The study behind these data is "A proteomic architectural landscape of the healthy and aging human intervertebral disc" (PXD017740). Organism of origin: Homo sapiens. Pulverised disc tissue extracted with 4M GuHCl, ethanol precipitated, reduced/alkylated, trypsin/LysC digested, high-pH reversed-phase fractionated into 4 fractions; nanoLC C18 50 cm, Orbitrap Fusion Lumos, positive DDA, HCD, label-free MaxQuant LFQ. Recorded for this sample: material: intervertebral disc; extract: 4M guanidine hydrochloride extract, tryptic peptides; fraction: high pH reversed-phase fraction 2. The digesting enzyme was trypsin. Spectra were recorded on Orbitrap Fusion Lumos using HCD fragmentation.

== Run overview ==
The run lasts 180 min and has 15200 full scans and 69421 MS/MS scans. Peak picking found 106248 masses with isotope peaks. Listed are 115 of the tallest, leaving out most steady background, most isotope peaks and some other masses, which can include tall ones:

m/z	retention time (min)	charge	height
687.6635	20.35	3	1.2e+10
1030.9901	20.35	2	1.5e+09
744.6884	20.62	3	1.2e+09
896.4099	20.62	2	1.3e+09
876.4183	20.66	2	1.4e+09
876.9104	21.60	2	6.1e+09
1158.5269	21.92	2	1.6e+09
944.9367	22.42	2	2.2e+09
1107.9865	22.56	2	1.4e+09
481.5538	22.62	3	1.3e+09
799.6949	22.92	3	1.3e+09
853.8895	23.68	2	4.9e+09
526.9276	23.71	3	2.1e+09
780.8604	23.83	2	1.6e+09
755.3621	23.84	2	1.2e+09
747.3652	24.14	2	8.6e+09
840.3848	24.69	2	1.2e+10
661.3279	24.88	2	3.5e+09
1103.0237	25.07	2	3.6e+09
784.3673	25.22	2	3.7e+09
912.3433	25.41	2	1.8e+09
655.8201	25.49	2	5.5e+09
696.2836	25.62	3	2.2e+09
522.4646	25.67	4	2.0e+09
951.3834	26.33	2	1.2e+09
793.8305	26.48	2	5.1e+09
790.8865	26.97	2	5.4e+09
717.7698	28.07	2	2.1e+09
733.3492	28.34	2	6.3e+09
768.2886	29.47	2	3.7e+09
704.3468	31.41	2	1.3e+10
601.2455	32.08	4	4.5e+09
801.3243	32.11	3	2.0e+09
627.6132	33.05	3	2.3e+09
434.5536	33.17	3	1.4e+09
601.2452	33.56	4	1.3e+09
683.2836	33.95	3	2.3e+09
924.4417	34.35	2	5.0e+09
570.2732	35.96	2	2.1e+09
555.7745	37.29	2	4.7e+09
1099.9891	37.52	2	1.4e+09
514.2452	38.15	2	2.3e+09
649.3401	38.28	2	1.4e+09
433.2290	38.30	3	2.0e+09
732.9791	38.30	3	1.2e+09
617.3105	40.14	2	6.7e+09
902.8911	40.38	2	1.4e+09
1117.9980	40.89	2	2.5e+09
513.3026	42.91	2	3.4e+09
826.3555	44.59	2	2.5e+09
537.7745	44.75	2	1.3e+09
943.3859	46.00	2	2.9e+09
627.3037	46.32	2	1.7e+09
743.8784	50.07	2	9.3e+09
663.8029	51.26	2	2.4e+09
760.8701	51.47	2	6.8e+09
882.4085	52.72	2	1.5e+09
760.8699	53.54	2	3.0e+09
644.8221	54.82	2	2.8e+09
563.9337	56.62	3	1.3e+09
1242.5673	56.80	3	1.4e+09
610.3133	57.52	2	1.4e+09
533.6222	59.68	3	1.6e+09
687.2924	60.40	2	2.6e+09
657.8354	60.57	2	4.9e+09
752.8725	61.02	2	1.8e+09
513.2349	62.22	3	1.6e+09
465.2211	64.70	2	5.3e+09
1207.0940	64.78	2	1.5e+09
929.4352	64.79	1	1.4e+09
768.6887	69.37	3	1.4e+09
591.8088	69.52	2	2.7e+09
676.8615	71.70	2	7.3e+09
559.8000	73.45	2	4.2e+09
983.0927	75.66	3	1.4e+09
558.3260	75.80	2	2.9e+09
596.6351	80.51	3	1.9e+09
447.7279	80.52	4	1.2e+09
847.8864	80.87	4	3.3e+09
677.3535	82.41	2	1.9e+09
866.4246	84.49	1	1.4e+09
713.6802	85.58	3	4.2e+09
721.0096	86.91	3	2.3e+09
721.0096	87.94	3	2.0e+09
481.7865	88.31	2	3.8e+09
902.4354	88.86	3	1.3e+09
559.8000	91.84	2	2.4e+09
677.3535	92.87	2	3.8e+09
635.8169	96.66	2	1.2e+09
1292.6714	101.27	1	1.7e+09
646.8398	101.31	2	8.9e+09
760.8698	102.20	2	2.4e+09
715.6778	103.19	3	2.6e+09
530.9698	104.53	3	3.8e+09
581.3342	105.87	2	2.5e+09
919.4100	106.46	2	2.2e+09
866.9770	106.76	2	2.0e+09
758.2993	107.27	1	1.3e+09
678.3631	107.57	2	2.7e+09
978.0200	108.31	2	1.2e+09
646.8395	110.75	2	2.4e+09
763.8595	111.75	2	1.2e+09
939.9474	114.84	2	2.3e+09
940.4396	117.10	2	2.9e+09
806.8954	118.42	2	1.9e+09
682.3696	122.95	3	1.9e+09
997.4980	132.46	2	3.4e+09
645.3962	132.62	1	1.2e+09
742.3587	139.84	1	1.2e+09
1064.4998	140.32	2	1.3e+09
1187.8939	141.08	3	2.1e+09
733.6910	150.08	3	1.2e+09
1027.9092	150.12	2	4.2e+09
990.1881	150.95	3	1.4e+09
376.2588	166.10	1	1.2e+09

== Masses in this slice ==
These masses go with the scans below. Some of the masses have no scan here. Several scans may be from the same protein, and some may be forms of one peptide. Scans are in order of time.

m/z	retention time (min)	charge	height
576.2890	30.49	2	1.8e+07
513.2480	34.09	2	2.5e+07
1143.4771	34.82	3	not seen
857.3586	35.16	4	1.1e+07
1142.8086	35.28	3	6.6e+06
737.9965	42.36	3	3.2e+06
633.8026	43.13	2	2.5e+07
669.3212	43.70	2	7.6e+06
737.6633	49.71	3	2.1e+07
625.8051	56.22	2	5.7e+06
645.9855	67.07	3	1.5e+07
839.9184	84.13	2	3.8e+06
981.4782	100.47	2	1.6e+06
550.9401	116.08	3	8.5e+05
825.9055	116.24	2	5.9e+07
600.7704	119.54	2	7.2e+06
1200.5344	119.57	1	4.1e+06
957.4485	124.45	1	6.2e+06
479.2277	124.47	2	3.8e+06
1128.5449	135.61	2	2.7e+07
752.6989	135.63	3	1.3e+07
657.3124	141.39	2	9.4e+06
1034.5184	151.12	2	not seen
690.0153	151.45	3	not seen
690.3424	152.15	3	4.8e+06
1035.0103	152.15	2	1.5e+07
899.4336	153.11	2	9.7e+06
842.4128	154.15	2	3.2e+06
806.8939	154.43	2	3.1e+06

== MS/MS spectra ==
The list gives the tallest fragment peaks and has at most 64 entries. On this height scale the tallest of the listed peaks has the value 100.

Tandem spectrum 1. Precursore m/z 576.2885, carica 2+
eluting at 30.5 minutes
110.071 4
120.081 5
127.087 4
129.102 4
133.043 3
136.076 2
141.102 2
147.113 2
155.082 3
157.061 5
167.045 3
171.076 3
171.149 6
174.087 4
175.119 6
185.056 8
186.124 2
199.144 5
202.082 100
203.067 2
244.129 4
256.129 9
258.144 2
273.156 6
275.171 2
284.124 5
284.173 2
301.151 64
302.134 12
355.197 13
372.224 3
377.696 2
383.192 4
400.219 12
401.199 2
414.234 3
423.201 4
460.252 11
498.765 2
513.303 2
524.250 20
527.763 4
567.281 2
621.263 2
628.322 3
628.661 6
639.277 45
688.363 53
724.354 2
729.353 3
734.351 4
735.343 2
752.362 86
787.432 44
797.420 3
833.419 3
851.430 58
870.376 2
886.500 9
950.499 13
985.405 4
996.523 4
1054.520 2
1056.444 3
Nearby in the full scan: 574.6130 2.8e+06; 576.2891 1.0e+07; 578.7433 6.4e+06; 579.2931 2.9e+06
Candidates, best first:
* SNVVLDTTM[+15.9949]R	confident
What each peak is: 202.08 (b(2)+), 752.36 (y(6)+), 301.15 (b(3)+), 851.43 (y(7)+), 688.36 (y(6)-CH4SO+), 639.28 (y(5)+), 787.43 (y(7)-CH4SO+), 524.25 (y(4)+), 950.50 (y(8)+), 400.22 (b(4)+), 460.25 (y(4)-CH4SO+), 886.50 (y(8)-CH4SO+), 185.06 (b(2)-NH3+), 171.15 (internal VV-CO), 175.12 (y(1)+), 273.16 (a(3)+), 284.12 (b(3)-NH3+), 199.14 (internal VV), 174.09 (a(2)+), 734.35 (y(6)-H2O+), 423.20 (y(3)+), 383.19 (b(4)-NH3+), 372.22 (a(4)+), 833.42 (y(7)-H2O+), 621.26 (y(5)-H2O+), 567.28 (p-H2O++), 513.30 (b(5)+)

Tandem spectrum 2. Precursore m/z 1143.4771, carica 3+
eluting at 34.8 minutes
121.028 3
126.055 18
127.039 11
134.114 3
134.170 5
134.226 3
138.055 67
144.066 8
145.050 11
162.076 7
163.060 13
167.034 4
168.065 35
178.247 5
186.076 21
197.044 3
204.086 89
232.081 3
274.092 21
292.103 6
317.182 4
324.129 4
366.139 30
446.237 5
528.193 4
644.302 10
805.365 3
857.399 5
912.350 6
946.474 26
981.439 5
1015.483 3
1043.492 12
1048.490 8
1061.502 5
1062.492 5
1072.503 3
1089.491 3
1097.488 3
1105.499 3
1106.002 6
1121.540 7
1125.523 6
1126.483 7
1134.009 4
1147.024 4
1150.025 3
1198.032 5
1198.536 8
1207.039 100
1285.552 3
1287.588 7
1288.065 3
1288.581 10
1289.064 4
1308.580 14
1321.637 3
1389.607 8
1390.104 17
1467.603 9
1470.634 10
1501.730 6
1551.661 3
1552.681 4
Candidates, best first:
* YRC[+57.0215]NDTIPEDYETHQLR plus an N-glycan near 1216 Da; its composition is open, taking the precursor as the M+2 isotope peak	probable
What each peak is: 1207.04 (Y1++), 204.09 (HexNAc oxonium), 138.06 (HexNAc fragment oxonium), 168.07 (HexNAc-2H2O oxonium), 366.14 (HexHexNAc oxonium), 946.47 (y(7)+), 186.08 (HexNAc-H2O oxonium), 1390.10 (Y3++ iso1), 1308.58 (Y2++), 1043.49 (y(8)-H2O+), 1288.58 (y(10)+ iso1), 1470.63 (Y4++), 644.30 (y(10)++), 144.07 (HexNAc fragment oxonium), 1389.61 (Y3++), 1287.59 (y(10)+), 1106.00 (Y0++ iso1), 1501.73 (y(12)+), 1061.50 (y(8)+), 528.19 (Hex2HexNAc oxonium), 1105.50 (Y0++), 1551.66 (Y5++)

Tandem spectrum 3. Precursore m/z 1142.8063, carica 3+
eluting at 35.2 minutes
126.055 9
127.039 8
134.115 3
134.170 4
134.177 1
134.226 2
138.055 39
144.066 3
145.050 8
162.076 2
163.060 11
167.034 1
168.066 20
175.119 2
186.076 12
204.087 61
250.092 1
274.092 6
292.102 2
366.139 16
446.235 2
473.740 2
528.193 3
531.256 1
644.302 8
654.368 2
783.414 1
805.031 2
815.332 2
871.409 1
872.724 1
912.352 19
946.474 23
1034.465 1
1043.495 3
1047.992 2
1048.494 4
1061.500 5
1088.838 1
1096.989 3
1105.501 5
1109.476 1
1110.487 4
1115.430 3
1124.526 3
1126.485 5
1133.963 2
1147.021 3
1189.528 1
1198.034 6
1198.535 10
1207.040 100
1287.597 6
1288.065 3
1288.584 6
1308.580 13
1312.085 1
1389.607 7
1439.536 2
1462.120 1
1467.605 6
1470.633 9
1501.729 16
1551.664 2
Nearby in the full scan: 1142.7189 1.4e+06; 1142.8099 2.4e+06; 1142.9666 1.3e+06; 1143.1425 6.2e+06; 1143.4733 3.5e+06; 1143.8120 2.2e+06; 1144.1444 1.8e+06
Candidates, best first:
* YRC[+57.0215]NDTIPEDYETHQLR with an N-glycan of about 1216 Da, composition not settled	probable
What each peak is: 1207.04 (Y1++), 204.09 (HexNAc oxonium), 138.06 (HexNAc fragment oxonium), 946.47 (y(7)+), 168.07 (HexNAc-2H2O oxonium), 366.14 (HexHexNAc oxonium), 1501.73 (y(12)+), 1308.58 (Y2++), 186.08 (HexNAc-H2O oxonium), 1470.63 (Y4++), 644.30 (y(10)++), 1389.61 (Y3++), 1287.60 (y(10)+), 1105.50 (Y0++), 1061.50 (y(8)+), 144.07 (HexNAc fragment oxonium), 528.19 (Hex2HexNAc oxonium), 1043.50 (y(8)-H2O+), 805.03 (Y1+++), 654.37 (y(5)+), 473.74 (y(7)++), 1551.66 (Y5++), 175.12 (y(1)+), 872.72 (Y2+++), 783.41 (y(6)+), 531.26 (y(8)++)

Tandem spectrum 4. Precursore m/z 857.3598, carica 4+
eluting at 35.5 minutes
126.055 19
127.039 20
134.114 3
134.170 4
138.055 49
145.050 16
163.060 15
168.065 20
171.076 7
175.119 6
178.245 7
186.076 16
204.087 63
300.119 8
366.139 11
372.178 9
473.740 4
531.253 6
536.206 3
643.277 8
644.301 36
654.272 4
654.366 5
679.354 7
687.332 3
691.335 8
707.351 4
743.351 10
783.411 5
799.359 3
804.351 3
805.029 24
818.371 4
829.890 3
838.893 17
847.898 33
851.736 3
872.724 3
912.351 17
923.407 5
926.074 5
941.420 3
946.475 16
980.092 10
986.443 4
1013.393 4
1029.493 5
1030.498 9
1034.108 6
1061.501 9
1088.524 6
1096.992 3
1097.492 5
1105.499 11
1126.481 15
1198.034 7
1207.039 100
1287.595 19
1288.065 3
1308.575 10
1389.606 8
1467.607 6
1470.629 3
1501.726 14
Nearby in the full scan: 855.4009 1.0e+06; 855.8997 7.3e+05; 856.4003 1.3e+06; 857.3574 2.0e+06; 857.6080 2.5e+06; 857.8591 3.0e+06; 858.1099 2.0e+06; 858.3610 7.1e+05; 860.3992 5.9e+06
Candidates, best first:
* YRC[+57.0215]N[+1216.4229]DTIPEDYETHQLR	probable
What each peak is: 1207.04 (Y1++), 204.09 (HexNAc oxonium), 138.06 (HexNAc fragment oxonium), 644.30 (y(10)++), 805.03 (Y1+++), 168.07 (HexNAc-2H2O oxonium), 1287.60 (y(10)+), 186.08 (HexNAc-H2O oxonium), 946.48 (y(7)+), 1501.73 (y(12)+), 366.14 (HexHexNAc oxonium), 1105.50 (Y0++), 1308.58 (Y2++), 1061.50 (y(8)+), 1389.61 (Y3++), 175.12 (y(1)+), 531.25 (y(8)++), 923.41 (b(7)+), 783.41 (y(6)+), 654.37 (y(5)+), 473.74 (y(7)++), 872.72 (Y2+++), 1470.63 (Y4++)

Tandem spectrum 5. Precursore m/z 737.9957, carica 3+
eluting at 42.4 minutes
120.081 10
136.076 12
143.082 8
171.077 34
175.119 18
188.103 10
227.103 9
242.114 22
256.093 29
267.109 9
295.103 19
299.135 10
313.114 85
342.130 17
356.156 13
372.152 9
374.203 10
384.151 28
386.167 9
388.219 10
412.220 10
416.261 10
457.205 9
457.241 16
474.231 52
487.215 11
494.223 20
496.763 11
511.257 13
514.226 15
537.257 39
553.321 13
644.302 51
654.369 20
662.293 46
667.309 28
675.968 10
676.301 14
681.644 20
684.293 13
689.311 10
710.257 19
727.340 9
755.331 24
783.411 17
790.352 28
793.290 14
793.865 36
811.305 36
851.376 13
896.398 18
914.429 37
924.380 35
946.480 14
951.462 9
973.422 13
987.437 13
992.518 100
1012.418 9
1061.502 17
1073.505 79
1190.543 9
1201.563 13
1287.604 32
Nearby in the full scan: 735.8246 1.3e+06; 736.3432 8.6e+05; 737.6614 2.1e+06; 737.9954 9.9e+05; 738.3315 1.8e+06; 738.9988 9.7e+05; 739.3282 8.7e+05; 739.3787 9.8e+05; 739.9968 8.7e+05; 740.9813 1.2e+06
Candidates, best first:
* YRC[+57.0215]N[+0.9840]DTIPEDYETHQLR via the M+1 peak	probable
What each peak is: 644.30 (y(10)++), 811.31 (b(6)+), 1287.60 (y(10)+), 654.37 (y(5)+), 710.26 (b(5)+), 175.12 (y(1)+), 342.13 (internal PED), 783.41 (y(6)+), 1061.50 (y(8)+), 946.48 (y(7)+), 793.29 (b(6)-H2O+), 553.32 (y(4)+), 136.08 (Y immonium), 416.26 (y(3)+), 1190.54 (y(9)+)

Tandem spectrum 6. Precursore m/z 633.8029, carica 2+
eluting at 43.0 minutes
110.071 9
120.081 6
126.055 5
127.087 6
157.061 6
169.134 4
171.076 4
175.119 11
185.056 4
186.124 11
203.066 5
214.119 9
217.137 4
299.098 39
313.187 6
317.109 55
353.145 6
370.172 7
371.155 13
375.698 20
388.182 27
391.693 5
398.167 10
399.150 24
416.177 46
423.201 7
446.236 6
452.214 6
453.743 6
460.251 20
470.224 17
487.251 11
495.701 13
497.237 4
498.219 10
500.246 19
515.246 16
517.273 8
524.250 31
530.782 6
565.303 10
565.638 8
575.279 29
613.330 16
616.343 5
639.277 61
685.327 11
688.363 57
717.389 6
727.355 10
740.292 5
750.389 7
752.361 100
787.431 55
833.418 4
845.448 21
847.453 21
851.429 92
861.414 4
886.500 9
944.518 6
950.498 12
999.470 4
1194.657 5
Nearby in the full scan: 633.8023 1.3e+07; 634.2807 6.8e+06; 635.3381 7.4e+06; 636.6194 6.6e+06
Against scan 1, the neutral mass is about 115.03 Da heavier. Shared peaks include that scan's y(1)+, y(3)+, y(4)+, y(5)+, y(6)+, y(7)+ and y(8)+. Moved by the same mass: scan 1's b(2)+ to 317.11 (b(3)+ here), b(3)+ to 416.18 (b(4)+ here), b(4)+ to 515.25 (b(5)+ here).
Candidates, best first:
* DSNVVLDTTM[+15.9949]R	confident
What each peak is: 752.36 (y(6)+), 851.43 (y(7)+), 639.28 (y(5)+), 688.36 (y(6)-CH4SO+), 787.43 (y(7)-CH4SO+), 317.11 (b(3)+), 416.18 (b(4)+), 299.10 (b(3)-H2O+), 524.25 (y(4)+), 575.28 (y(5)-CH4SO+), 388.18 (a(4)+), 399.15 (b(4)-NH3+), 460.25 (y(4)-CH4SO+), 515.25 (b(5)+), 950.50 (y(8)+), 487.25 (a(5)+), 175.12 (y(1)+), 186.12 (internal NV-CO), 498.22 (b(5)-NH3+), 398.17 (b(4)-H2O+), 886.50 (y(8)-CH4SO+), 214.12 (internal NV), 423.20 (y(3)+), 313.19 (internal NVV), 203.07 (b(2)+), 833.42 (y(7)-H2O+), 185.06 (b(2)-H2O+), 497.24 (b(5)-H2O+)

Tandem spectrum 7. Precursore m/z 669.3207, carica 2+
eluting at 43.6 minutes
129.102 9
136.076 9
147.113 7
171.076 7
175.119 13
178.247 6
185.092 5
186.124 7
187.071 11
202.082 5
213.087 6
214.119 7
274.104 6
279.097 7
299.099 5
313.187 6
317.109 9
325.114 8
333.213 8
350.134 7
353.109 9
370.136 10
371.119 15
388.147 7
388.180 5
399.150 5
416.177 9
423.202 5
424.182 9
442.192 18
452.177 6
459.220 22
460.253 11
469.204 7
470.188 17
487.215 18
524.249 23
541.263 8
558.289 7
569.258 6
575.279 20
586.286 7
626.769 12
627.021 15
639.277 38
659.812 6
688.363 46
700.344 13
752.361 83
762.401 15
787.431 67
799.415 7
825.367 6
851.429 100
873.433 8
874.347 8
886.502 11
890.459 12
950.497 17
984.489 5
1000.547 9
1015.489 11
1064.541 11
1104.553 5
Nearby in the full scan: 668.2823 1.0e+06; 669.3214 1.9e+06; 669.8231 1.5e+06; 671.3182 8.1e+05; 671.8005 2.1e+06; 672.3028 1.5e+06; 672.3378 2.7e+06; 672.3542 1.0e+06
Relative to scan 6, the neutral mass is about 71.04 Da heavier. Recurring here: scan 6's y(1)+, y(3)+, y(4)+, y(5)+, y(6)+, y(7)+ and y(8)+. Shifted by that mass: scan 6's b(2)+ to 274.10 (b(3)+ here), b(3)+ to 388.15 (b(4)+ here), b(4)+ to 487.22 (b(5)+ here), b(5)+ to 586.29 (b(6)+ here).
Candidates, best first:
* ADSNVVLDTTM[+15.9949]R	confident
What each peak is: 851.43 (y(7)+), 752.36 (y(6)+), 787.43 (y(7)-CH4SO+), 688.36 (y(6)-CH4SO+), 639.28 (y(5)+), 524.25 (y(4)+), 459.22 (a(5)+), 575.28 (y(5)-CH4SO+), 487.22 (b(5)+), 470.19 (b(5)-NH3+), 950.50 (y(8)+), 371.12 (b(4)-NH3+), 175.12 (y(1)+), 460.25 (y(4)-CH4SO+), 1064.54 (y(9)+), 886.50 (y(8)-CH4SO+), 187.07 (b(2)+), 370.14 (b(4)-H2O+), 416.18 (internal DSNV), 317.11 (internal DSN), 1000.55 (y(9)-CH4SO+), 388.15 (b(4)+), 558.29 (a(6)+), 469.20 (b(5)-H2O+), 214.12 (internal NV), 586.29 (b(6)+), 186.12 (internal NV-CO), 274.10 (b(3)+), 569.26 (b(6)-NH3+), 313.19 (internal NVV), 202.08 (internal SN), 299.10 (internal DSN-H2O), 423.20 (y(3)+)

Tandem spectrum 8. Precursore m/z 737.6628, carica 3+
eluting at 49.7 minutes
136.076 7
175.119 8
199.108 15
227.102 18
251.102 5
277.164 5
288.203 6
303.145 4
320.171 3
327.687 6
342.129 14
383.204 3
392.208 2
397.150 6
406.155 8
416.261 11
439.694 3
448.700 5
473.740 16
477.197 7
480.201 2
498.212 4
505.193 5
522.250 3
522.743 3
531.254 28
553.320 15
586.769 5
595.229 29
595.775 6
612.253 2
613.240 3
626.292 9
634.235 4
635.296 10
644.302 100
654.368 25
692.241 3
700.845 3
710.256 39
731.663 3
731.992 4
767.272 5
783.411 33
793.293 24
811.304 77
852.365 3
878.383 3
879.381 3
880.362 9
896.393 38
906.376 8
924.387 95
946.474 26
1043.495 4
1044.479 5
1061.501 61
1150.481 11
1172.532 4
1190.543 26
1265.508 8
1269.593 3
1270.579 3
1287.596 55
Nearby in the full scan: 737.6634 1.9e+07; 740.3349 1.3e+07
Candidates, best first:
* YRC[+57.0215]N[+0.9840]DTIPEDYETHQLR	confident
What each peak is: 644.30 (y(10)++), 924.39 (b(7)+), 811.30 (b(6)+), 1061.50 (y(8)+), 1287.60 (y(10)+), 710.26 (b(5)+), 896.39 (a(7)+), 783.41 (y(6)+), 595.23 (b(4)+), 531.25 (y(8)++), 1190.54 (y(9)+), 946.47 (y(7)+), 654.37 (y(5)+), 793.29 (b(6)-H2O+), 227.10 (internal PE), 473.74 (y(7)++), 553.32 (y(4)+), 199.11 (internal PE-CO), 342.13 (internal PED), 1150.48 (b(9)+), 416.26 (y(3)+), 635.30 (y(10)-H2O++), 906.38 (b(7)-H2O+), 1265.51 (b(10)+), 406.16 (b(6)++), 175.12 (y(1)+), 136.08 (Y immonium), 288.20 (y(2)+), 327.69 (y(5)++), 595.78 (y(9)++), 397.15 (b(6)-H2O++), 1044.48 (y(8)-NH3+), 505.19 (internal PEDY), 586.77 (y(9)-H2O++), 277.16 (y(4)++), 1172.53 (y(9)-H2O+), 731.99 (p-NH3+++), 634.24 (internal PEDYE), 1043.50 (y(8)-H2O+), 303.15 (b(2)-NH3+), 1270.58 (y(10)-NH3+), 1269.59 (y(10)-H2O+), 692.24 (b(5)-H2O+), 320.17 (b(2)+), 383.20 (y(6)-H2O++), 522.74 (y(8)-NH3++), 700.85 (y(11)++), 522.25 (y(8)-H2O++), 731.66 (p-H2O+++), 392.21 (y(6)++), 480.20 (b(3)+)

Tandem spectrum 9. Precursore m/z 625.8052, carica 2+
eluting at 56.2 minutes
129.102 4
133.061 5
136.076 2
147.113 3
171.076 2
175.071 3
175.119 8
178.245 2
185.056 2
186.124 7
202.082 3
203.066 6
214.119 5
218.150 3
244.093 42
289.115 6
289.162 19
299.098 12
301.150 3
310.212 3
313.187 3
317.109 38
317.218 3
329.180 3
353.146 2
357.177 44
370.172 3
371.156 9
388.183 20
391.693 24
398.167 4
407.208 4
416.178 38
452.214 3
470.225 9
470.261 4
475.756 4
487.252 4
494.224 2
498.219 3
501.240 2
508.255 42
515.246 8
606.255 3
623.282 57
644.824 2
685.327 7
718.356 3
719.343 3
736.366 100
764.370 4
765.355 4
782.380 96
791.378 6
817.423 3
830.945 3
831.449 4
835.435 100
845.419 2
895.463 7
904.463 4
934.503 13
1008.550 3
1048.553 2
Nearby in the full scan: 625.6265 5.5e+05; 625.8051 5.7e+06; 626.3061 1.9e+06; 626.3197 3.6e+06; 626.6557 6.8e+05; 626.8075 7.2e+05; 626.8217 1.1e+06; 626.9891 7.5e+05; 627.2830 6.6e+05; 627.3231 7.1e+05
Compared with scan 6, this peptide measures about 16.00 Da lighter. The peaks in common include that scan's b(2)+, b(3)+, b(4)+, b(5)+ and y(1)+. Shifted by that mass: scan 6's y(3)+ to 407.21, y(4)+ to 508.26, y(5)+ to 623.28, y(6)+ to 736.37, y(7)+ to 835.44.
Candidates, best first:
* DSNVVLDTTMR	confident
What each peak is: 736.37 (y(6)+), 835.44 (y(7)+), 623.28 (y(5)+), 508.26 (y(4)+), 416.18 (b(4)+), 317.11 (b(3)+), 388.18 (a(4)+), 934.50 (y(8)+), 299.10 (b(3)-H2O+), 515.25 (b(5)+), 175.12 (y(1)+), 186.12 (internal NV-CO), 289.12 (a(3)+), 203.07 (b(2)+), 214.12 (internal NV), 398.17 (b(4)-H2O+), 487.25 (a(5)+), 407.21 (y(3)+), 498.22 (b(5)-NH3+), 606.26 (y(5)-NH3+), 301.15 (internal SNV), 175.07 (a(2)+), 313.19 (internal NVV), 202.08 (internal SN), 817.42 (y(7)-H2O+), 719.34 (y(6)-NH3+), 718.36 (y(6)-H2O+), 185.06 (b(2)-H2O+), 1048.55 (y(9)+)

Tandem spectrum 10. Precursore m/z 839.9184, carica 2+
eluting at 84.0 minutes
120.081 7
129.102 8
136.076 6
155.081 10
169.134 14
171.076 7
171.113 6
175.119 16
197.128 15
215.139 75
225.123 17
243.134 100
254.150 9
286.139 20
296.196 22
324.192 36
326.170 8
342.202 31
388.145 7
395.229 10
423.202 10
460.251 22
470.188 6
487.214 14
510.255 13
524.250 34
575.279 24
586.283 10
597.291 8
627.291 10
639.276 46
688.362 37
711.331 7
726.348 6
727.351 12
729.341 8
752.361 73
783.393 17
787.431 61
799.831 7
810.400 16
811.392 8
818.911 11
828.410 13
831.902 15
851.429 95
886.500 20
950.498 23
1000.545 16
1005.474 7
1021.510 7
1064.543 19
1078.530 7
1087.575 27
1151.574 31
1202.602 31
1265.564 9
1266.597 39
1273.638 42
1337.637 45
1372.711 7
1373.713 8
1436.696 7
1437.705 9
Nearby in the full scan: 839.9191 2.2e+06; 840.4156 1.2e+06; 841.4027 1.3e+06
Compared with scan 7, this peptide measures about 341.20 Da heavier. The peaks in common include that scan's y(1)+, y(3)+, y(4)+, y(5)+, y(6)+, y(7)+, y(8)+ and y(9)+. Moved by the same mass: that scan's b(4)+ to 729.34 (b(7)+ here), b(5)+ to 828.41 (b(8)+ here).
Candidates, best first:
* ELVADSNVVLDTTM[+15.9949]R	confident
What each peak is: 243.13 (b(2)+), 851.43 (y(7)+), 215.14 (a(2)+), 752.36 (y(6)+), 787.43 (y(7)-CH4SO+), 639.28 (y(5)+), 1337.64 (y(12)+), 1273.64 (y(12)-CH4SO+), 1266.60 (y(11)+), 688.36 (y(6)-CH4SO+), 324.19 (b(3)-H2O+), 524.25 (y(4)+), 342.20 (b(3)+), 1202.60 (y(11)-CH4SO+), 1151.57 (y(10)+), 1087.58 (y(10)-CH4SO+), 575.28 (y(5)-CH4SO+), 950.50 (y(8)+), 460.25 (y(4)-CH4SO+), 286.14 (internal VAD), 886.50 (y(8)-CH4SO+), 1064.54 (y(9)+), 225.12 (b(2)-H2O+), 1000.55 (y(9)-CH4SO+), 175.12 (y(1)+), 810.40 (b(8)-H2O+), 510.26 (b(5)-H2O+), 828.41 (b(8)+), 423.20 (y(3)+), 395.23 (b(4)-H2O+), 1437.71 (y(13)+ iso1), 597.29 (b(6)-H2O+), 729.34 (b(7)+), 1373.71 (y(13)-CH4SO+ iso1), 711.33 (b(7)-H2O+), 1436.70 (y(13)+), 388.15 (internal ADSN), 1372.71 (y(13)-CH4SO+), 171.11 (internal VA)

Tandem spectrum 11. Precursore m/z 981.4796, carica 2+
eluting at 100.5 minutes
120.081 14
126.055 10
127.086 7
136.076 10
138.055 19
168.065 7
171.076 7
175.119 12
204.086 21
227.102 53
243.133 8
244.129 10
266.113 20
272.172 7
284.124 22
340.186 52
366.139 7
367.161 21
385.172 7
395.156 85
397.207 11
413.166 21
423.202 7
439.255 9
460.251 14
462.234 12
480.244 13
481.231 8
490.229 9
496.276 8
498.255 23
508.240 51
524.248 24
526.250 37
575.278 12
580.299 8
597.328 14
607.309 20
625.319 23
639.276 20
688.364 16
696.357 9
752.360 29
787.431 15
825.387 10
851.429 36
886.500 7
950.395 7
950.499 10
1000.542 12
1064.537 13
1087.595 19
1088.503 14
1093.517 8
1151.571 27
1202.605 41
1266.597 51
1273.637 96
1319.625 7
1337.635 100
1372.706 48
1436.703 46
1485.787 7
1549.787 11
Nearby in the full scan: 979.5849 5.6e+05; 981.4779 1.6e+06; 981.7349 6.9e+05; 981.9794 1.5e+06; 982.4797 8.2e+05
Compared with scan 10, the neutral mass is about 283.12 Da heavier. Recurring here: that scan's y(6)+, y(7)+, y(8)+, y(9)+, y(10)+, y(11)+, y(12)+ and y(13)+. Moved by the same mass: scan 10's b(2)+ to 526.25 (b(5)+ here), b(3)+ to 625.32 (b(6)+ here).
Candidates, best first:
* EGPELVADSNVVLDTTM[+15.9949]R	confident
What each peak is: 1337.64 (y(12)+), 1273.64 (y(12)-CH4SO+), 395.16 (b(4)-H2O+), 227.10 (internal PE), 340.19 (internal PEL), 508.24 (b(5)-H2O+), 1266.60 (y(11)+), 1372.71 (y(13)-CH4SO+), 1436.70 (y(13)+), 1202.61 (y(11)-CH4SO+), 526.25 (b(5)+), 851.43 (y(7)+), 752.36 (y(6)+), 1151.57 (y(10)+), 524.25 (y(4)+), 498.26 (a(5)+), 625.32 (b(6)+), 284.12 (b(3)+), 413.17 (b(4)+), 607.31 (b(6)-H2O+), 639.28 (y(5)+), 266.11 (b(3)-H2O+), 688.36 (y(6)-CH4SO+), 787.43 (y(7)-CH4SO+), 460.25 (y(4)-CH4SO+), 1064.54 (y(9)+), 175.12 (y(1)+), 1000.54 (y(9)-CH4SO+), 575.28 (y(5)-CH4SO+), 397.21 (internal GPEL), 1549.79 (y(14)+), 950.50 (y(8)+), 439.26 (internal PELV), 696.36 (b(7)+), 243.13 (internal EL), 1093.52 (b(11)-H2O+), 385.17 (a(4)+), 886.50 (y(8)-CH4SO+), 1319.63 (y(12)-H2O+), 1485.79 (y(14)-CH4SO+), 423.20 (y(3)+)

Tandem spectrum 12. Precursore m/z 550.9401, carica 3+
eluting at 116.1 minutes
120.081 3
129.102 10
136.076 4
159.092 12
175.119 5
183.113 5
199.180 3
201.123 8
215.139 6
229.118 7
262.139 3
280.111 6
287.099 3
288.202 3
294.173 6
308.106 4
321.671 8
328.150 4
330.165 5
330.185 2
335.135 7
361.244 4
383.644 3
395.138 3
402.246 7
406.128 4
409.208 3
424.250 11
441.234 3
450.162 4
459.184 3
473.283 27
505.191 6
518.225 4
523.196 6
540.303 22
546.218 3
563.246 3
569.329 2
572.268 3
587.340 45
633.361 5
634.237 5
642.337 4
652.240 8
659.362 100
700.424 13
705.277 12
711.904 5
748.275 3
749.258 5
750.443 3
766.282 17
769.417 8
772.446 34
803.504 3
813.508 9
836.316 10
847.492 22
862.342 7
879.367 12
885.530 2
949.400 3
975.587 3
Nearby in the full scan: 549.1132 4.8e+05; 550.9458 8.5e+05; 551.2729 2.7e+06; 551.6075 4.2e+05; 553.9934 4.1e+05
Candidates, best first:
* C[+57.0215]FSQENIIWANLR	confident
What each peak is: 659.36 (y(5)+), 772.45 (y(6)+), 473.28 (y(4)+), 766.28 (b(6)+), 879.37 (b(7)+), 159.09 (W immonium), 652.24 (b(5)+), 321.67 (y(5)-NH3++), 862.34 (b(7)-NH3+), 402.25 (y(3)+), 523.20 (b(4)+), 505.19 (b(4)-H2O+), 280.11 (a(2)+), 175.12 (y(1)+), 749.26 (b(6)-NH3+), 308.11 (b(2)+), 642.34 (y(5)-NH3+), 120.08 (F immonium), 459.18 (internal SQEN), 748.28 (b(6)-H2O+), 395.14 (b(3)+), 288.20 (y(2)+), 885.53 (y(7)+), 330.19 (y(5)++)

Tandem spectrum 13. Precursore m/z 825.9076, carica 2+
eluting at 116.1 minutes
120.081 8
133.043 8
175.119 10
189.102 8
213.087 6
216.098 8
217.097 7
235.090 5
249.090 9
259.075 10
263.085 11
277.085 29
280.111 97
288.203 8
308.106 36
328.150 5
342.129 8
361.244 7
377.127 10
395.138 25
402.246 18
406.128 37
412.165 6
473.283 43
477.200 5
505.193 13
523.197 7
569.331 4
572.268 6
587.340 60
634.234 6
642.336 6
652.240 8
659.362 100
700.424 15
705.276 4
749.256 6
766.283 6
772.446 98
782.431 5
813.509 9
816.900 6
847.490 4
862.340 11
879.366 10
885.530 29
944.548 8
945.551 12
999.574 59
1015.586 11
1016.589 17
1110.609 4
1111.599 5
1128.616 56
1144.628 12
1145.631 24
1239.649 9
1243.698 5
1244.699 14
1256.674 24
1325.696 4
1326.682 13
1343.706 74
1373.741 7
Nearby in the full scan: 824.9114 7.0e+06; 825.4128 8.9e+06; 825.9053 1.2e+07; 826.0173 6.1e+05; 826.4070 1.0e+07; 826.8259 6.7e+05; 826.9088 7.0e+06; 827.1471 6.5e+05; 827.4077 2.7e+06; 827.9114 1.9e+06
Same neutral mass as scan 12, at another charge and at about the same time. The peaks in common include scan 12's b(7)+, y(1)+, y(2)+, y(3)+, y(4)+, y(5)+, y(6)+ and y(7)+.
Candidates, best first:
* C[+57.0215]FSQENIIWANLR	confident
What each peak is: 659.36 (y(5)+), 772.45 (y(6)+), 280.11 (a(2)+), 1343.71 (y(11)+), 999.57 (y(8)+), 1128.62 (y(9)+), 473.28 (y(4)+), 308.11 (b(2)+), 885.53 (y(7)+), 395.14 (b(3)+), 1256.67 (y(10)+), 402.25 (y(3)+), 1326.68 (y(11)-NH3+), 862.34 (b(7)-NH3+), 879.37 (b(7)+), 175.12 (y(1)+), 377.13 (b(3)-H2O+), 1239.65 (y(10)-NH3+), 216.10 (internal SQ), 652.24 (b(5)+), 120.08 (F immonium), 288.20 (y(2)+), 133.04 (a(1)+), 523.20 (b(4)+), 816.90 (p-H2O++), 634.23 (b(5)-H2O+), 642.34 (y(5)-NH3+), 749.26 (b(6)-NH3+), 766.28 (b(6)+), 1111.60 (y(9)-NH3+), 1325.70 (y(11)-H2O+), 1110.61 (y(9)-H2O+)

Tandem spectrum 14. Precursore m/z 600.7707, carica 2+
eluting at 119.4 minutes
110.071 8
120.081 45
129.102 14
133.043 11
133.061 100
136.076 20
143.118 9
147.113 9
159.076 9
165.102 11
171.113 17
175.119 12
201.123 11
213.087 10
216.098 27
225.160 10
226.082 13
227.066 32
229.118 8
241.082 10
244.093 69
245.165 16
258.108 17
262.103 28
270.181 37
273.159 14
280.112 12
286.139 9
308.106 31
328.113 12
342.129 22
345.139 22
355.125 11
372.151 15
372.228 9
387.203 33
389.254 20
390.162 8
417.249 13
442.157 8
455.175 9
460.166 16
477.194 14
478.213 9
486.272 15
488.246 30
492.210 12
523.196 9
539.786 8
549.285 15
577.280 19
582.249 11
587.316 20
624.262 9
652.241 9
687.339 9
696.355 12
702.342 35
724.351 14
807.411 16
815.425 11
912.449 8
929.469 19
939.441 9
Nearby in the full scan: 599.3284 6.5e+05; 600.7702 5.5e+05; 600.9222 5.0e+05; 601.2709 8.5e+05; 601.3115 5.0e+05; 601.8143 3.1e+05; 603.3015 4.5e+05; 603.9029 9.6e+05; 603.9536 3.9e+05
Candidates, best first:
* LGVFC[+57.0215]FSQEN	confident
What each peak is: 133.06 (y(1)+), 244.09 (y(2)-H2O+), 120.08 (F immonium), 270.18 (b(3)+), 262.10 (y(2)+), 345.14 (internal SQE), 389.25 (a(4)+), 577.28 (b(5)+), 171.11 (b(2)+), 460.17 (y(4)-NH3+), 549.29 (a(5)+), 372.15 (y(3)-H2O+), 477.19 (y(4)+), 724.35 (b(6)+), 417.25 (b(4)+), 696.36 (a(6)+), 492.21 (internal FSQE), 133.04 (C(cam) immonium), 624.26 (y(5)+), 143.12 (a(2)+), 939.44 (b(8)+), 455.18 (internal FC[+57.0215]F), 523.20 (internal C[+57.0215]FSQ), 390.16 (y(3)+)

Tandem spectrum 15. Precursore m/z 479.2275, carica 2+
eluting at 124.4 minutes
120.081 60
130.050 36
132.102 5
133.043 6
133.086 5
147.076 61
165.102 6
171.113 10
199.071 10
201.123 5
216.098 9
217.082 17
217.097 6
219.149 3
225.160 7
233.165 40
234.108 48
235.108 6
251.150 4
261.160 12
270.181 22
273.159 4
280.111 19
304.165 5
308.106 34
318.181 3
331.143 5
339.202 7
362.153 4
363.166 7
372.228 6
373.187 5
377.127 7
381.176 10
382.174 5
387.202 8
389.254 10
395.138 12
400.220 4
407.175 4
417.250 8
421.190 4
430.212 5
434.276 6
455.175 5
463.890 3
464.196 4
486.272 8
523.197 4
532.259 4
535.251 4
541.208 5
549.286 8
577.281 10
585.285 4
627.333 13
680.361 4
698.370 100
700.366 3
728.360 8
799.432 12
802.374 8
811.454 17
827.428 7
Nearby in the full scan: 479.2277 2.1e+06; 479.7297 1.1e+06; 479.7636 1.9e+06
Relative to scan 14, the neutral mass is about 243.09 Da lighter. Shared peaks include scan 14's b(2)+, b(3)+, b(4)+ and b(5)+. Shifted by that mass: that scan's y(3)+ to 147.08 (y(1)+ here), y(4)+ to 234.11 (y(2)+ here), y(5)+ to 381.18 (y(3)+ here).
Candidates, best first:
* LGVFC[+57.0215]FSQ	confident
What each peak is: 147.08 (y(1)+), 120.08 (F immonium), 234.11 (y(2)+), 130.05 (y(1)-NH3+), 270.18 (b(3)+), 217.08 (y(2)-NH3+), 395.14 (internal C[+57.0215]FS), 389.25 (a(4)+), 577.28 (b(5)+), 171.11 (b(2)+), 381.18 (y(3)+), 216.10 (y(2)-H2O+), 417.25 (b(4)+), 549.29 (a(5)+), 377.13 (internal C[+57.0215]FS-H2O), 363.17 (y(3)-H2O+), 133.04 (C(cam) immonium), 304.17 (internal GVF), 541.21 (y(4)+), 455.18 (internal FC[+57.0215]F), 464.20 (internal GVFC[+57.0215]), 523.20 (y(4)-H2O+), 407.18 (internal VFC[+57.0215])

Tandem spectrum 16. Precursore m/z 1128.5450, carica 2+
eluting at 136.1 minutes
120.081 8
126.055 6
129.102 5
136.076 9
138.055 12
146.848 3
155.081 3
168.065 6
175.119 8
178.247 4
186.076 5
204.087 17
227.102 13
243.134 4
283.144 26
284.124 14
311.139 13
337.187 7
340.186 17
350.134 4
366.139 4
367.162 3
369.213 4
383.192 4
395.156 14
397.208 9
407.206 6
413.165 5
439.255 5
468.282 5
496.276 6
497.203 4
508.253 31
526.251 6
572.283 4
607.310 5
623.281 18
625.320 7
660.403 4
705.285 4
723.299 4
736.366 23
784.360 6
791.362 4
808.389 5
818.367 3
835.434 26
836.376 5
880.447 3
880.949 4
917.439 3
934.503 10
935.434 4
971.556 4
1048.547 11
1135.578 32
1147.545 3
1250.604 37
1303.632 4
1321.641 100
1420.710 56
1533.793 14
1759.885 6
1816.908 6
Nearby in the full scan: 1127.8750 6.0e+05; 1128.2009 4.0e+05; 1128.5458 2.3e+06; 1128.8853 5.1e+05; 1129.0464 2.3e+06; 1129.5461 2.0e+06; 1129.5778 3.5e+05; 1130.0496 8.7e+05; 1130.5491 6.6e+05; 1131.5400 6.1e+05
Against scan 9, this peptide measures about 1005.48 Da heavier. Shared peaks include that scan's y(1)+, y(3)+, y(4)+, y(5)+, y(6)+, y(7)+, y(8)+ and y(9)+.
Candidates, best first:
* FYEGPELVADSNVVLDTTMR	confident
What each peak is: 1321.64 (y(12)+), 1420.71 (y(13)+), 1250.60 (y(11)+), 1135.58 (y(10)+), 508.25 (y(4)+), 835.43 (y(7)+), 283.14 (a(2)+), 736.37 (y(6)+), 623.28 (y(5)+), 340.19 (internal PEL), 1533.79 (y(14)+), 284.12 (internal EGP), 311.14 (b(2)+), 227.10 (internal PE), 1048.55 (y(9)+), 934.50 (y(8)+), 397.21 (internal GPEL), 136.08 (Y immonium), 175.12 (y(1)+), 120.08 (F immonium), 625.32 (internal PELVAD), 1816.91 (y(17)+), 407.21 (y(3)+), 1759.89 (y(16)+), 808.39 (a(7)+), 836.38 (b(7)+), 413.17 (internal EGPE), 439.26 (internal PELV), 723.30 (b(6)+), 1303.63 (y(12)-H2O+), 880.95 (y(16)++ iso1), 350.13 (internal YEG), 497.20 (b(4)+), 705.29 (b(6)-H2O+), 243.13 (internal EL), 917.44 (b(8)-H2O+), 880.45 (y(16)++), 818.37 (b(7)-H2O+), 155.08 (internal GP)

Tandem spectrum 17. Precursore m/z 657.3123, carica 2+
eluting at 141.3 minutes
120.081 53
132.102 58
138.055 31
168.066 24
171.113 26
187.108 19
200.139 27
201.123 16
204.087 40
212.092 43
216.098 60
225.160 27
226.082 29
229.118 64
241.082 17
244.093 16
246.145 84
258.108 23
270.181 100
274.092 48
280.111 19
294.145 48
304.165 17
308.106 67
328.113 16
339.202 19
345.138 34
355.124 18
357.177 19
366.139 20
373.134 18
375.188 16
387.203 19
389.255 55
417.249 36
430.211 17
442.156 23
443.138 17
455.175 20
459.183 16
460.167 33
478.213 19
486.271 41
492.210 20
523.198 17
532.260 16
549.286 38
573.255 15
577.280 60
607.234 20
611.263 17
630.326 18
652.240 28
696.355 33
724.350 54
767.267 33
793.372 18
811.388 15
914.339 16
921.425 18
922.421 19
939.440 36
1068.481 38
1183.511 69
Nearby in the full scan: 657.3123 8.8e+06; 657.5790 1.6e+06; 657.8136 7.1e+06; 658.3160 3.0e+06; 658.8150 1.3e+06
Compared with scan 14, this peptide measures about 113.08 Da heavier. The peaks in common include that scan's b(2)+, b(3)+, b(4)+, b(5)+, b(6)+ and b(8)+. Moved by the same mass: scan 14's y(1)+ to 246.15 (y(2)+ here), y(2)+ to 375.19 (y(3)+ here).
Candidates, best first:
* LGVFC[+57.0215]FSQENI	confident
What each peak is: 270.18 (b(3)+), 246.15 (y(2)+), 1183.51 (y(10)-NH3+), 229.12 (y(2)-NH3+), 577.28 (b(5)+), 132.10 (y(1)+), 389.26 (a(4)+), 724.35 (b(6)+), 120.08 (F immonium), 549.29 (a(5)+), 1068.48 (b(9)+), 939.44 (b(8)+), 417.25 (b(4)+), 345.14 (internal SQE), 696.36 (a(6)+), 171.11 (b(2)+), 492.21 (internal FSQE), 455.18 (internal FC[+57.0215]F), 357.18 (y(3)-H2O+), 922.42 (b(8)-NH3+), 921.43 (b(8)-H2O+), 793.37 (b(7)-H2O+), 523.20 (internal C[+57.0215]FSQ), 304.17 (internal GVF), 375.19 (y(3)+), 459.18 (internal SQEN), 811.39 (b(7)+), 573.26 (y(5)-NH3+)

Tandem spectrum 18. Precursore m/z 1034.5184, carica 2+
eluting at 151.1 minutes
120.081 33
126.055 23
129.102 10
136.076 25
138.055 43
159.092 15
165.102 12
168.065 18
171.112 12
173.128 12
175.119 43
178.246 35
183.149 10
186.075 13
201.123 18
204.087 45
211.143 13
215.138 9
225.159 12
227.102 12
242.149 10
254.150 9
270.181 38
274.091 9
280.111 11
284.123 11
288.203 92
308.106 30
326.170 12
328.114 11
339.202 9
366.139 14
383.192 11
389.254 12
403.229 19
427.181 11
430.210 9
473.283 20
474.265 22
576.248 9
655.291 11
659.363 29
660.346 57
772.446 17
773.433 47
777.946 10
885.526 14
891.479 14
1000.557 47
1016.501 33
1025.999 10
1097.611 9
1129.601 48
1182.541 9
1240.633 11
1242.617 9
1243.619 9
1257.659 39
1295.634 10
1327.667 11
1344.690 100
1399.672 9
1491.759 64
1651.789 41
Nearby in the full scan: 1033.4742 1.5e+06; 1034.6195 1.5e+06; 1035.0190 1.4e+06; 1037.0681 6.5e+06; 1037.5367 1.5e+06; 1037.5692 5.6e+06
Compared with scan 17, the neutral mass is about 754.41 Da heavier. Recurring here: that scan's b(2)+ and b(3)+. Moved by the same mass: scan 17's y(2)+ to 1000.56 (y(8)+ here), y(3)+ to 1129.60 (y(9)+ here).
Candidates, best first:
* LGVFC[+57.0215]FSQENIIWAN[+0.9840]LR	confident
What each peak is: 1344.69 (y(11)+), 288.20 (y(2)+), 1491.76 (y(12)+), 660.35 (y(5)+), 1129.60 (y(9)+), 1000.56 (y(8)+), 773.43 (y(6)+), 175.12 (y(1)+), 1651.79 (y(13)+), 1257.66 (y(10)+), 270.18 (b(3)+), 120.08 (F immonium), 308.11 (internal FC[+57.0215]), 474.27 (y(4)+), 403.23 (y(3)+), 159.09 (W immonium), 171.11 (b(2)+), 1240.63 (y(10)-NH3+), 280.11 (internal FC[+57.0215]-CO), 1327.67 (y(11)-NH3+), 1026.00 (p-NH3++)

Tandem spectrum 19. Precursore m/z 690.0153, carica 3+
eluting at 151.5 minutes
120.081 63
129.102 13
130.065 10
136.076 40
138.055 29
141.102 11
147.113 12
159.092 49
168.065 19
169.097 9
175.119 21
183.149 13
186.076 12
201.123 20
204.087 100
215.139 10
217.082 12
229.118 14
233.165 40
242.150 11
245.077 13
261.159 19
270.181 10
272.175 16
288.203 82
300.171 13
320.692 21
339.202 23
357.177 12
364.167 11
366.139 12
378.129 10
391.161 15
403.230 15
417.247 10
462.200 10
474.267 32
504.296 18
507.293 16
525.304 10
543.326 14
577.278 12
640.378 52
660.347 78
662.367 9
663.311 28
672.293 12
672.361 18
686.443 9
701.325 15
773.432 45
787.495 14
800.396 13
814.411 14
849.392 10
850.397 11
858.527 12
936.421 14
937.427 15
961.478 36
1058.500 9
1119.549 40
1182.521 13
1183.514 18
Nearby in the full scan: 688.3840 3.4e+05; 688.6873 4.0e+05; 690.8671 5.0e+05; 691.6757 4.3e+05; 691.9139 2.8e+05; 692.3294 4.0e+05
Same neutral mass as scan 18, at another charge and at about the same time. The peaks in common include that scan's b(3)+, y(1)+, y(2)+, y(3)+, y(4)+, y(5)+ and y(6)+.
Candidates, best first:
* LGVFC[+57.0215]FSQENIIWAN[+0.9840]LR	confident
What each peak is: 288.20 (y(2)+), 660.35 (y(5)+), 120.08 (F immonium), 159.09 (W immonium), 773.43 (y(6)+), 474.27 (y(4)+), 175.12 (y(1)+), 403.23 (y(3)+), 1182.52 (b(10)+), 577.28 (b(5)+), 357.18 (internal ENI), 417.25 (b(4)+), 270.18 (b(3)+)

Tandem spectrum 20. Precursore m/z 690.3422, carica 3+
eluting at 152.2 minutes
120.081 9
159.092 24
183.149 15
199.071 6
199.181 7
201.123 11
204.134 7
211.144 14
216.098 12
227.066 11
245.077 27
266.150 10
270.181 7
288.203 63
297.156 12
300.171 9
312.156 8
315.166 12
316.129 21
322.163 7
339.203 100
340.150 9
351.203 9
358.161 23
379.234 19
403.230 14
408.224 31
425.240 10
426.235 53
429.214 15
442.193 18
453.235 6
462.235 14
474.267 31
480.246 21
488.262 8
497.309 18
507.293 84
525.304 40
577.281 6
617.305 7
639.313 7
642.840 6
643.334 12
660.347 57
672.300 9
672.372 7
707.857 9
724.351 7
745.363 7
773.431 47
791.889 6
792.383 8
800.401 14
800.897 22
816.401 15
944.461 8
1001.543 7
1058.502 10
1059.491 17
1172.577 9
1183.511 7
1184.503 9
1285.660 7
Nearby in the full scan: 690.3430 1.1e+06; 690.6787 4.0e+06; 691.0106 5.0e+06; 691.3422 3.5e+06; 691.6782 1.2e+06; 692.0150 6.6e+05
Relative to scan 19, the neutral mass is about 0.98 Da heavier. Shared peaks include that scan's b(3)+, b(5)+, y(2)+, y(3)+, y(4)+, y(5)+ and y(6)+. Moved by the same mass: scan 19's b(10)+ to 1183.51.
Candidates, best first:
* LGVFC[+57.0215]FSQEN[+0.9840]IIWAN[+0.9840]LR	probable
What each peak is: 288.20 (y(2)+), 660.35 (y(5)+), 773.43 (y(6)+), 474.27 (y(4)+), 159.09 (W immonium), 358.16 (internal EN[+0.9840]I), 403.23 (y(3)+), 120.08 (F immonium), 340.15 (internal EN[+0.9840]I-H2O), 1183.51 (b(10)+), 1001.54 (y(8)+), 322.16 (y(5)-NH3++), 270.18 (b(3)+), 724.35 (b(6)+), 577.28 (b(5)+)

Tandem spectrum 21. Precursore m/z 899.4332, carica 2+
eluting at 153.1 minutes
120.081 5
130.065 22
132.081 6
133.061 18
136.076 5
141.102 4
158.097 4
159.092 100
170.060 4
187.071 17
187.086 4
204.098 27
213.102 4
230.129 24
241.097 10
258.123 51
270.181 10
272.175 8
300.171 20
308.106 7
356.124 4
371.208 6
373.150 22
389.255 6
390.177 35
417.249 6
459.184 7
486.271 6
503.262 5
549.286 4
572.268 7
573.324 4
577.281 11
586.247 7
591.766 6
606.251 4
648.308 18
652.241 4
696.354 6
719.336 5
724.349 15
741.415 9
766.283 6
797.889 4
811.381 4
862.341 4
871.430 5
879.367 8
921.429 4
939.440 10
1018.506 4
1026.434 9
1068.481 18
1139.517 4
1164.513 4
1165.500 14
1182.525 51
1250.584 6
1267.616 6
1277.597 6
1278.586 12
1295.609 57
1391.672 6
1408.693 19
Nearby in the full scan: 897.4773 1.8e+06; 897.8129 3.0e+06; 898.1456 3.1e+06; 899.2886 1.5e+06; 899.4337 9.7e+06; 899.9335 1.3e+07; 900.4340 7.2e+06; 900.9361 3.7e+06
Relative to scan 17, this peptide measures about 484.24 Da heavier. Recurring here: that scan's b(3)+, b(4)+, b(5)+, b(6)+, b(7)+, b(8)+ and b(9)+.
Candidates, best first:
* LGVFC[+57.0215]FSQENIIWAN	confident
What each peak is: 159.09 (W immonium), 1295.61 (b(11)+), 1182.53 (b(10)+), 258.12 (internal WA), 390.18 (y(3)+), 204.10 (y(2)+), 230.13 (internal WA-CO), 373.15 (y(3)-NH3+), 300.17 (internal IW), 1408.69 (b(12)+), 133.06 (y(1)+), 1068.48 (b(9)+), 187.07 (y(2)-NH3+), 724.35 (b(6)+), 1165.50 (b(10)-NH3+), 1278.59 (b(11)-NH3+), 577.28 (b(5)+), 270.18 (b(3)+), 939.44 (b(8)+), 272.18 (internal IW-CO), 308.11 (internal FC[+57.0215]), 459.18 (internal SQEN), 417.25 (b(4)+), 1391.67 (b(12)-NH3+), 389.26 (a(4)+), 1277.60 (b(11)-H2O+), 696.35 (a(6)+), 371.21 (internal IWA), 1267.62 (a(11)+), 120.08 (F immonium), 503.26 (y(4)+), 549.29 (a(5)+), 1164.51 (b(10)-H2O+), 921.43 (b(8)-H2O+), 811.38 (b(7)+)

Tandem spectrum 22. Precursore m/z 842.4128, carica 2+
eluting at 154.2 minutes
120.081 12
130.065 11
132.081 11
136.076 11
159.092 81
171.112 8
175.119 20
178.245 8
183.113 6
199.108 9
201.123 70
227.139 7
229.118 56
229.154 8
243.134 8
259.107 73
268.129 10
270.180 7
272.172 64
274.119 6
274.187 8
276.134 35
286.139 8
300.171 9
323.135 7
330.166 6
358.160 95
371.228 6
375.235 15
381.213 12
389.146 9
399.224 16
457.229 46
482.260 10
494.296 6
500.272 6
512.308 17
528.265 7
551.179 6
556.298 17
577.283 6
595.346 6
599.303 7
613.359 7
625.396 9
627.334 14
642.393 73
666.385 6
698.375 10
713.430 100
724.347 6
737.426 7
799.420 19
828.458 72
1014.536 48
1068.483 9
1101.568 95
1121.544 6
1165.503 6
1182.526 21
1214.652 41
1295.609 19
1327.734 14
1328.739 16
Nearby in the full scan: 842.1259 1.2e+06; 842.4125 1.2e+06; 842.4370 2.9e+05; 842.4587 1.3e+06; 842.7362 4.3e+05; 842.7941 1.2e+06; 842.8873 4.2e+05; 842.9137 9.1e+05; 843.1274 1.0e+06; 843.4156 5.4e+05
Compared with scan 21, the neutral mass is about 114.04 Da lighter. Shared peaks include that scan's b(3)+, b(5)+, b(6)+, b(9)+, b(10)+ and b(11)+. Moved by the same mass: scan 21's y(3)+ to 276.13 (y(2)+ here).
Candidates, best first:
* LGVFC[+57.0215]FSQENIIWA	probable
What each peak is: 159.09 (W immonium), 276.13 (y(2)+), 1182.53 (b(10)+), 1295.61 (b(11)+), 120.08 (F immonium), 1068.48 (b(9)+), 171.11 (b(2)+), 270.18 (b(3)+), 1165.50 (b(10)-NH3+), 577.28 (b(5)+), 724.35 (b(6)+)

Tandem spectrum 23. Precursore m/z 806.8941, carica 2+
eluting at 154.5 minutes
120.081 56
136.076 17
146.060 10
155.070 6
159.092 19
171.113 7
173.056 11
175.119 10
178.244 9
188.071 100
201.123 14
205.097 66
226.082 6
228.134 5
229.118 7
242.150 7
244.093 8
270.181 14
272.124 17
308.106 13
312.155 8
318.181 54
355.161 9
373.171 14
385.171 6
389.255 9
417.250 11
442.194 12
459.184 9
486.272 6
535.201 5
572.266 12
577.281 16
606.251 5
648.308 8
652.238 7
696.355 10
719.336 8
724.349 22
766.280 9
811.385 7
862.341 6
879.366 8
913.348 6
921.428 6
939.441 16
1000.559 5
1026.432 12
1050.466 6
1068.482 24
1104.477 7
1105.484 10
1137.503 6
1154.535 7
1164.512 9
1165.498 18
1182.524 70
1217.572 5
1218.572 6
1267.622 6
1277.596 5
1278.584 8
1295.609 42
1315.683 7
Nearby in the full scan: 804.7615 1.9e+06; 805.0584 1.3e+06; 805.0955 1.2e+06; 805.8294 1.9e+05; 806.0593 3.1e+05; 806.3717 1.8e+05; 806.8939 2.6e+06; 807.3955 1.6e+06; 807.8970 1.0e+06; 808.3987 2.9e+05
Compared with scan 22, the neutral mass is about 71.04 Da lighter. Shared peaks include scan 22's b(2)+, b(3)+, b(5)+, b(6)+, b(9)+, b(10)+ and b(11)+. Moved by the same mass: scan 22's y(2)+ to 205.10 (y(1)+ here).
Candidates, best first:
* LGVFC[+57.0215]FSQENIIW	confident
What each peak is: 1182.52 (b(10)+), 205.10 (y(1)+), 120.08 (F immonium), 318.18 (y(2)+), 1295.61 (b(11)+), 1068.48 (b(9)+), 724.35 (b(6)+), 159.09 (W immonium), 1165.50 (b(10)-NH3+), 939.44 (b(8)+), 577.28 (b(5)+), 270.18 (b(3)+), 308.11 (internal FC[+57.0215]), 417.25 (b(4)+), 696.36 (a(6)+), 459.18 (internal SQEN), 389.26 (a(4)+), 1164.51 (b(10)-H2O+), 1278.58 (b(11)-NH3+), 244.09 (internal EN), 171.11 (b(2)+), 1154.54 (a(10)+), 811.39 (b(7)+), 1050.47 (b(9)-H2O+), 226.08 (internal EN-H2O), 1267.62 (a(11)+), 921.43 (b(8)-H2O+), 228.13 (internal NI), 1277.60 (b(11)-H2O+)

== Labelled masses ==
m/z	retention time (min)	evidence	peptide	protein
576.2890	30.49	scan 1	SNVVLDTTM[+15.9949]R	COMP
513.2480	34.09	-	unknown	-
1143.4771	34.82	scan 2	YRC[+57.0215]NDTIPEDYETHQLR with an N-glycan of about 1216 Da, composition not settled, taking the precursor as the M+2 isotope peak	COMP
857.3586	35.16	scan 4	YRC[+57.0215]N[+1216.4229]DTIPEDYETHQLR	COMP
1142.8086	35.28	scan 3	YRC[+57.0215]NDTIPEDYETHQLR plus an N-glycan near 1216 Da; its composition is open	COMP
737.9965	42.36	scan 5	YRC[+57.0215]N[+0.9840]DTIPEDYETHQLR via the M+1 peak	COMP
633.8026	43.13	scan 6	DSNVVLDTTM[+15.9949]R	COMP
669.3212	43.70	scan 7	ADSNVVLDTTM[+15.9949]R	COMP
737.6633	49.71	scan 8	YRC[+57.0215]N[+0.9840]DTIPEDYETHQLR	COMP
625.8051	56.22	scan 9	DSNVVLDTTMR	COMP
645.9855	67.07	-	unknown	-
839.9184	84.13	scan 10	ELVADSNVVLDTTM[+15.9949]R	COMP
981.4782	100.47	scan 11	EGPELVADSNVVLDTTM[+15.9949]R	COMP
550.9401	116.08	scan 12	C[+57.0215]FSQENIIWANLR	COMP
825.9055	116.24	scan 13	C[+57.0215]FSQENIIWANLR	COMP
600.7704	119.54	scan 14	LGVFC[+57.0215]FSQEN	COMP (or a close relative)
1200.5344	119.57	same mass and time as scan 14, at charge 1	LGVFC[+57.0215]FSQEN	COMP (or a close relative)
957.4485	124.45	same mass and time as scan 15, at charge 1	LGVFC[+57.0215]FSQ	COMP (or a close relative)
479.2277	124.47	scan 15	LGVFC[+57.0215]FSQ	COMP (or a close relative)
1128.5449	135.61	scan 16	FYEGPELVADSNVVLDTTMR	COMP
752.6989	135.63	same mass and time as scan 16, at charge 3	FYEGPELVADSNVVLDTTMR	COMP
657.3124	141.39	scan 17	LGVFC[+57.0215]FSQENI	COMP (or a close relative)
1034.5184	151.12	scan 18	LGVFC[+57.0215]FSQENIIWAN[+0.9840]LR	COMP
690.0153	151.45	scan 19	LGVFC[+57.0215]FSQENIIWAN[+0.9840]LR	COMP
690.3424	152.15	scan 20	LGVFC[+57.0215]FSQEN[+0.9840]IIWAN[+0.9840]LR	COMP
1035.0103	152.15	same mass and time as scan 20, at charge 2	LGVFC[+57.0215]FSQEN[+0.9840]IIWAN[+0.9840]LR	COMP
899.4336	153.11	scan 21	LGVFC[+57.0215]FSQENIIWAN	COMP
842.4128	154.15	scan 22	LGVFC[+57.0215]FSQENIIWA	COMP
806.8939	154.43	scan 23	LGVFC[+57.0215]FSQENIIW	COMP (or a close relative)

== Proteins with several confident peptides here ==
- Scans 1, 2, 3, 4, 5, 6, 7, 8, 9, 10, 11, 12, 13, 14, 15, 16, 17, 18, 19, 20, 21, 22 and 23: 15 peptides of Cartilage oligomeric matrix protein (COMP, P49747). These scans cover residues 699-718 and 722-755 of its 757 residues. 4 of the peptides could also come from a close relative.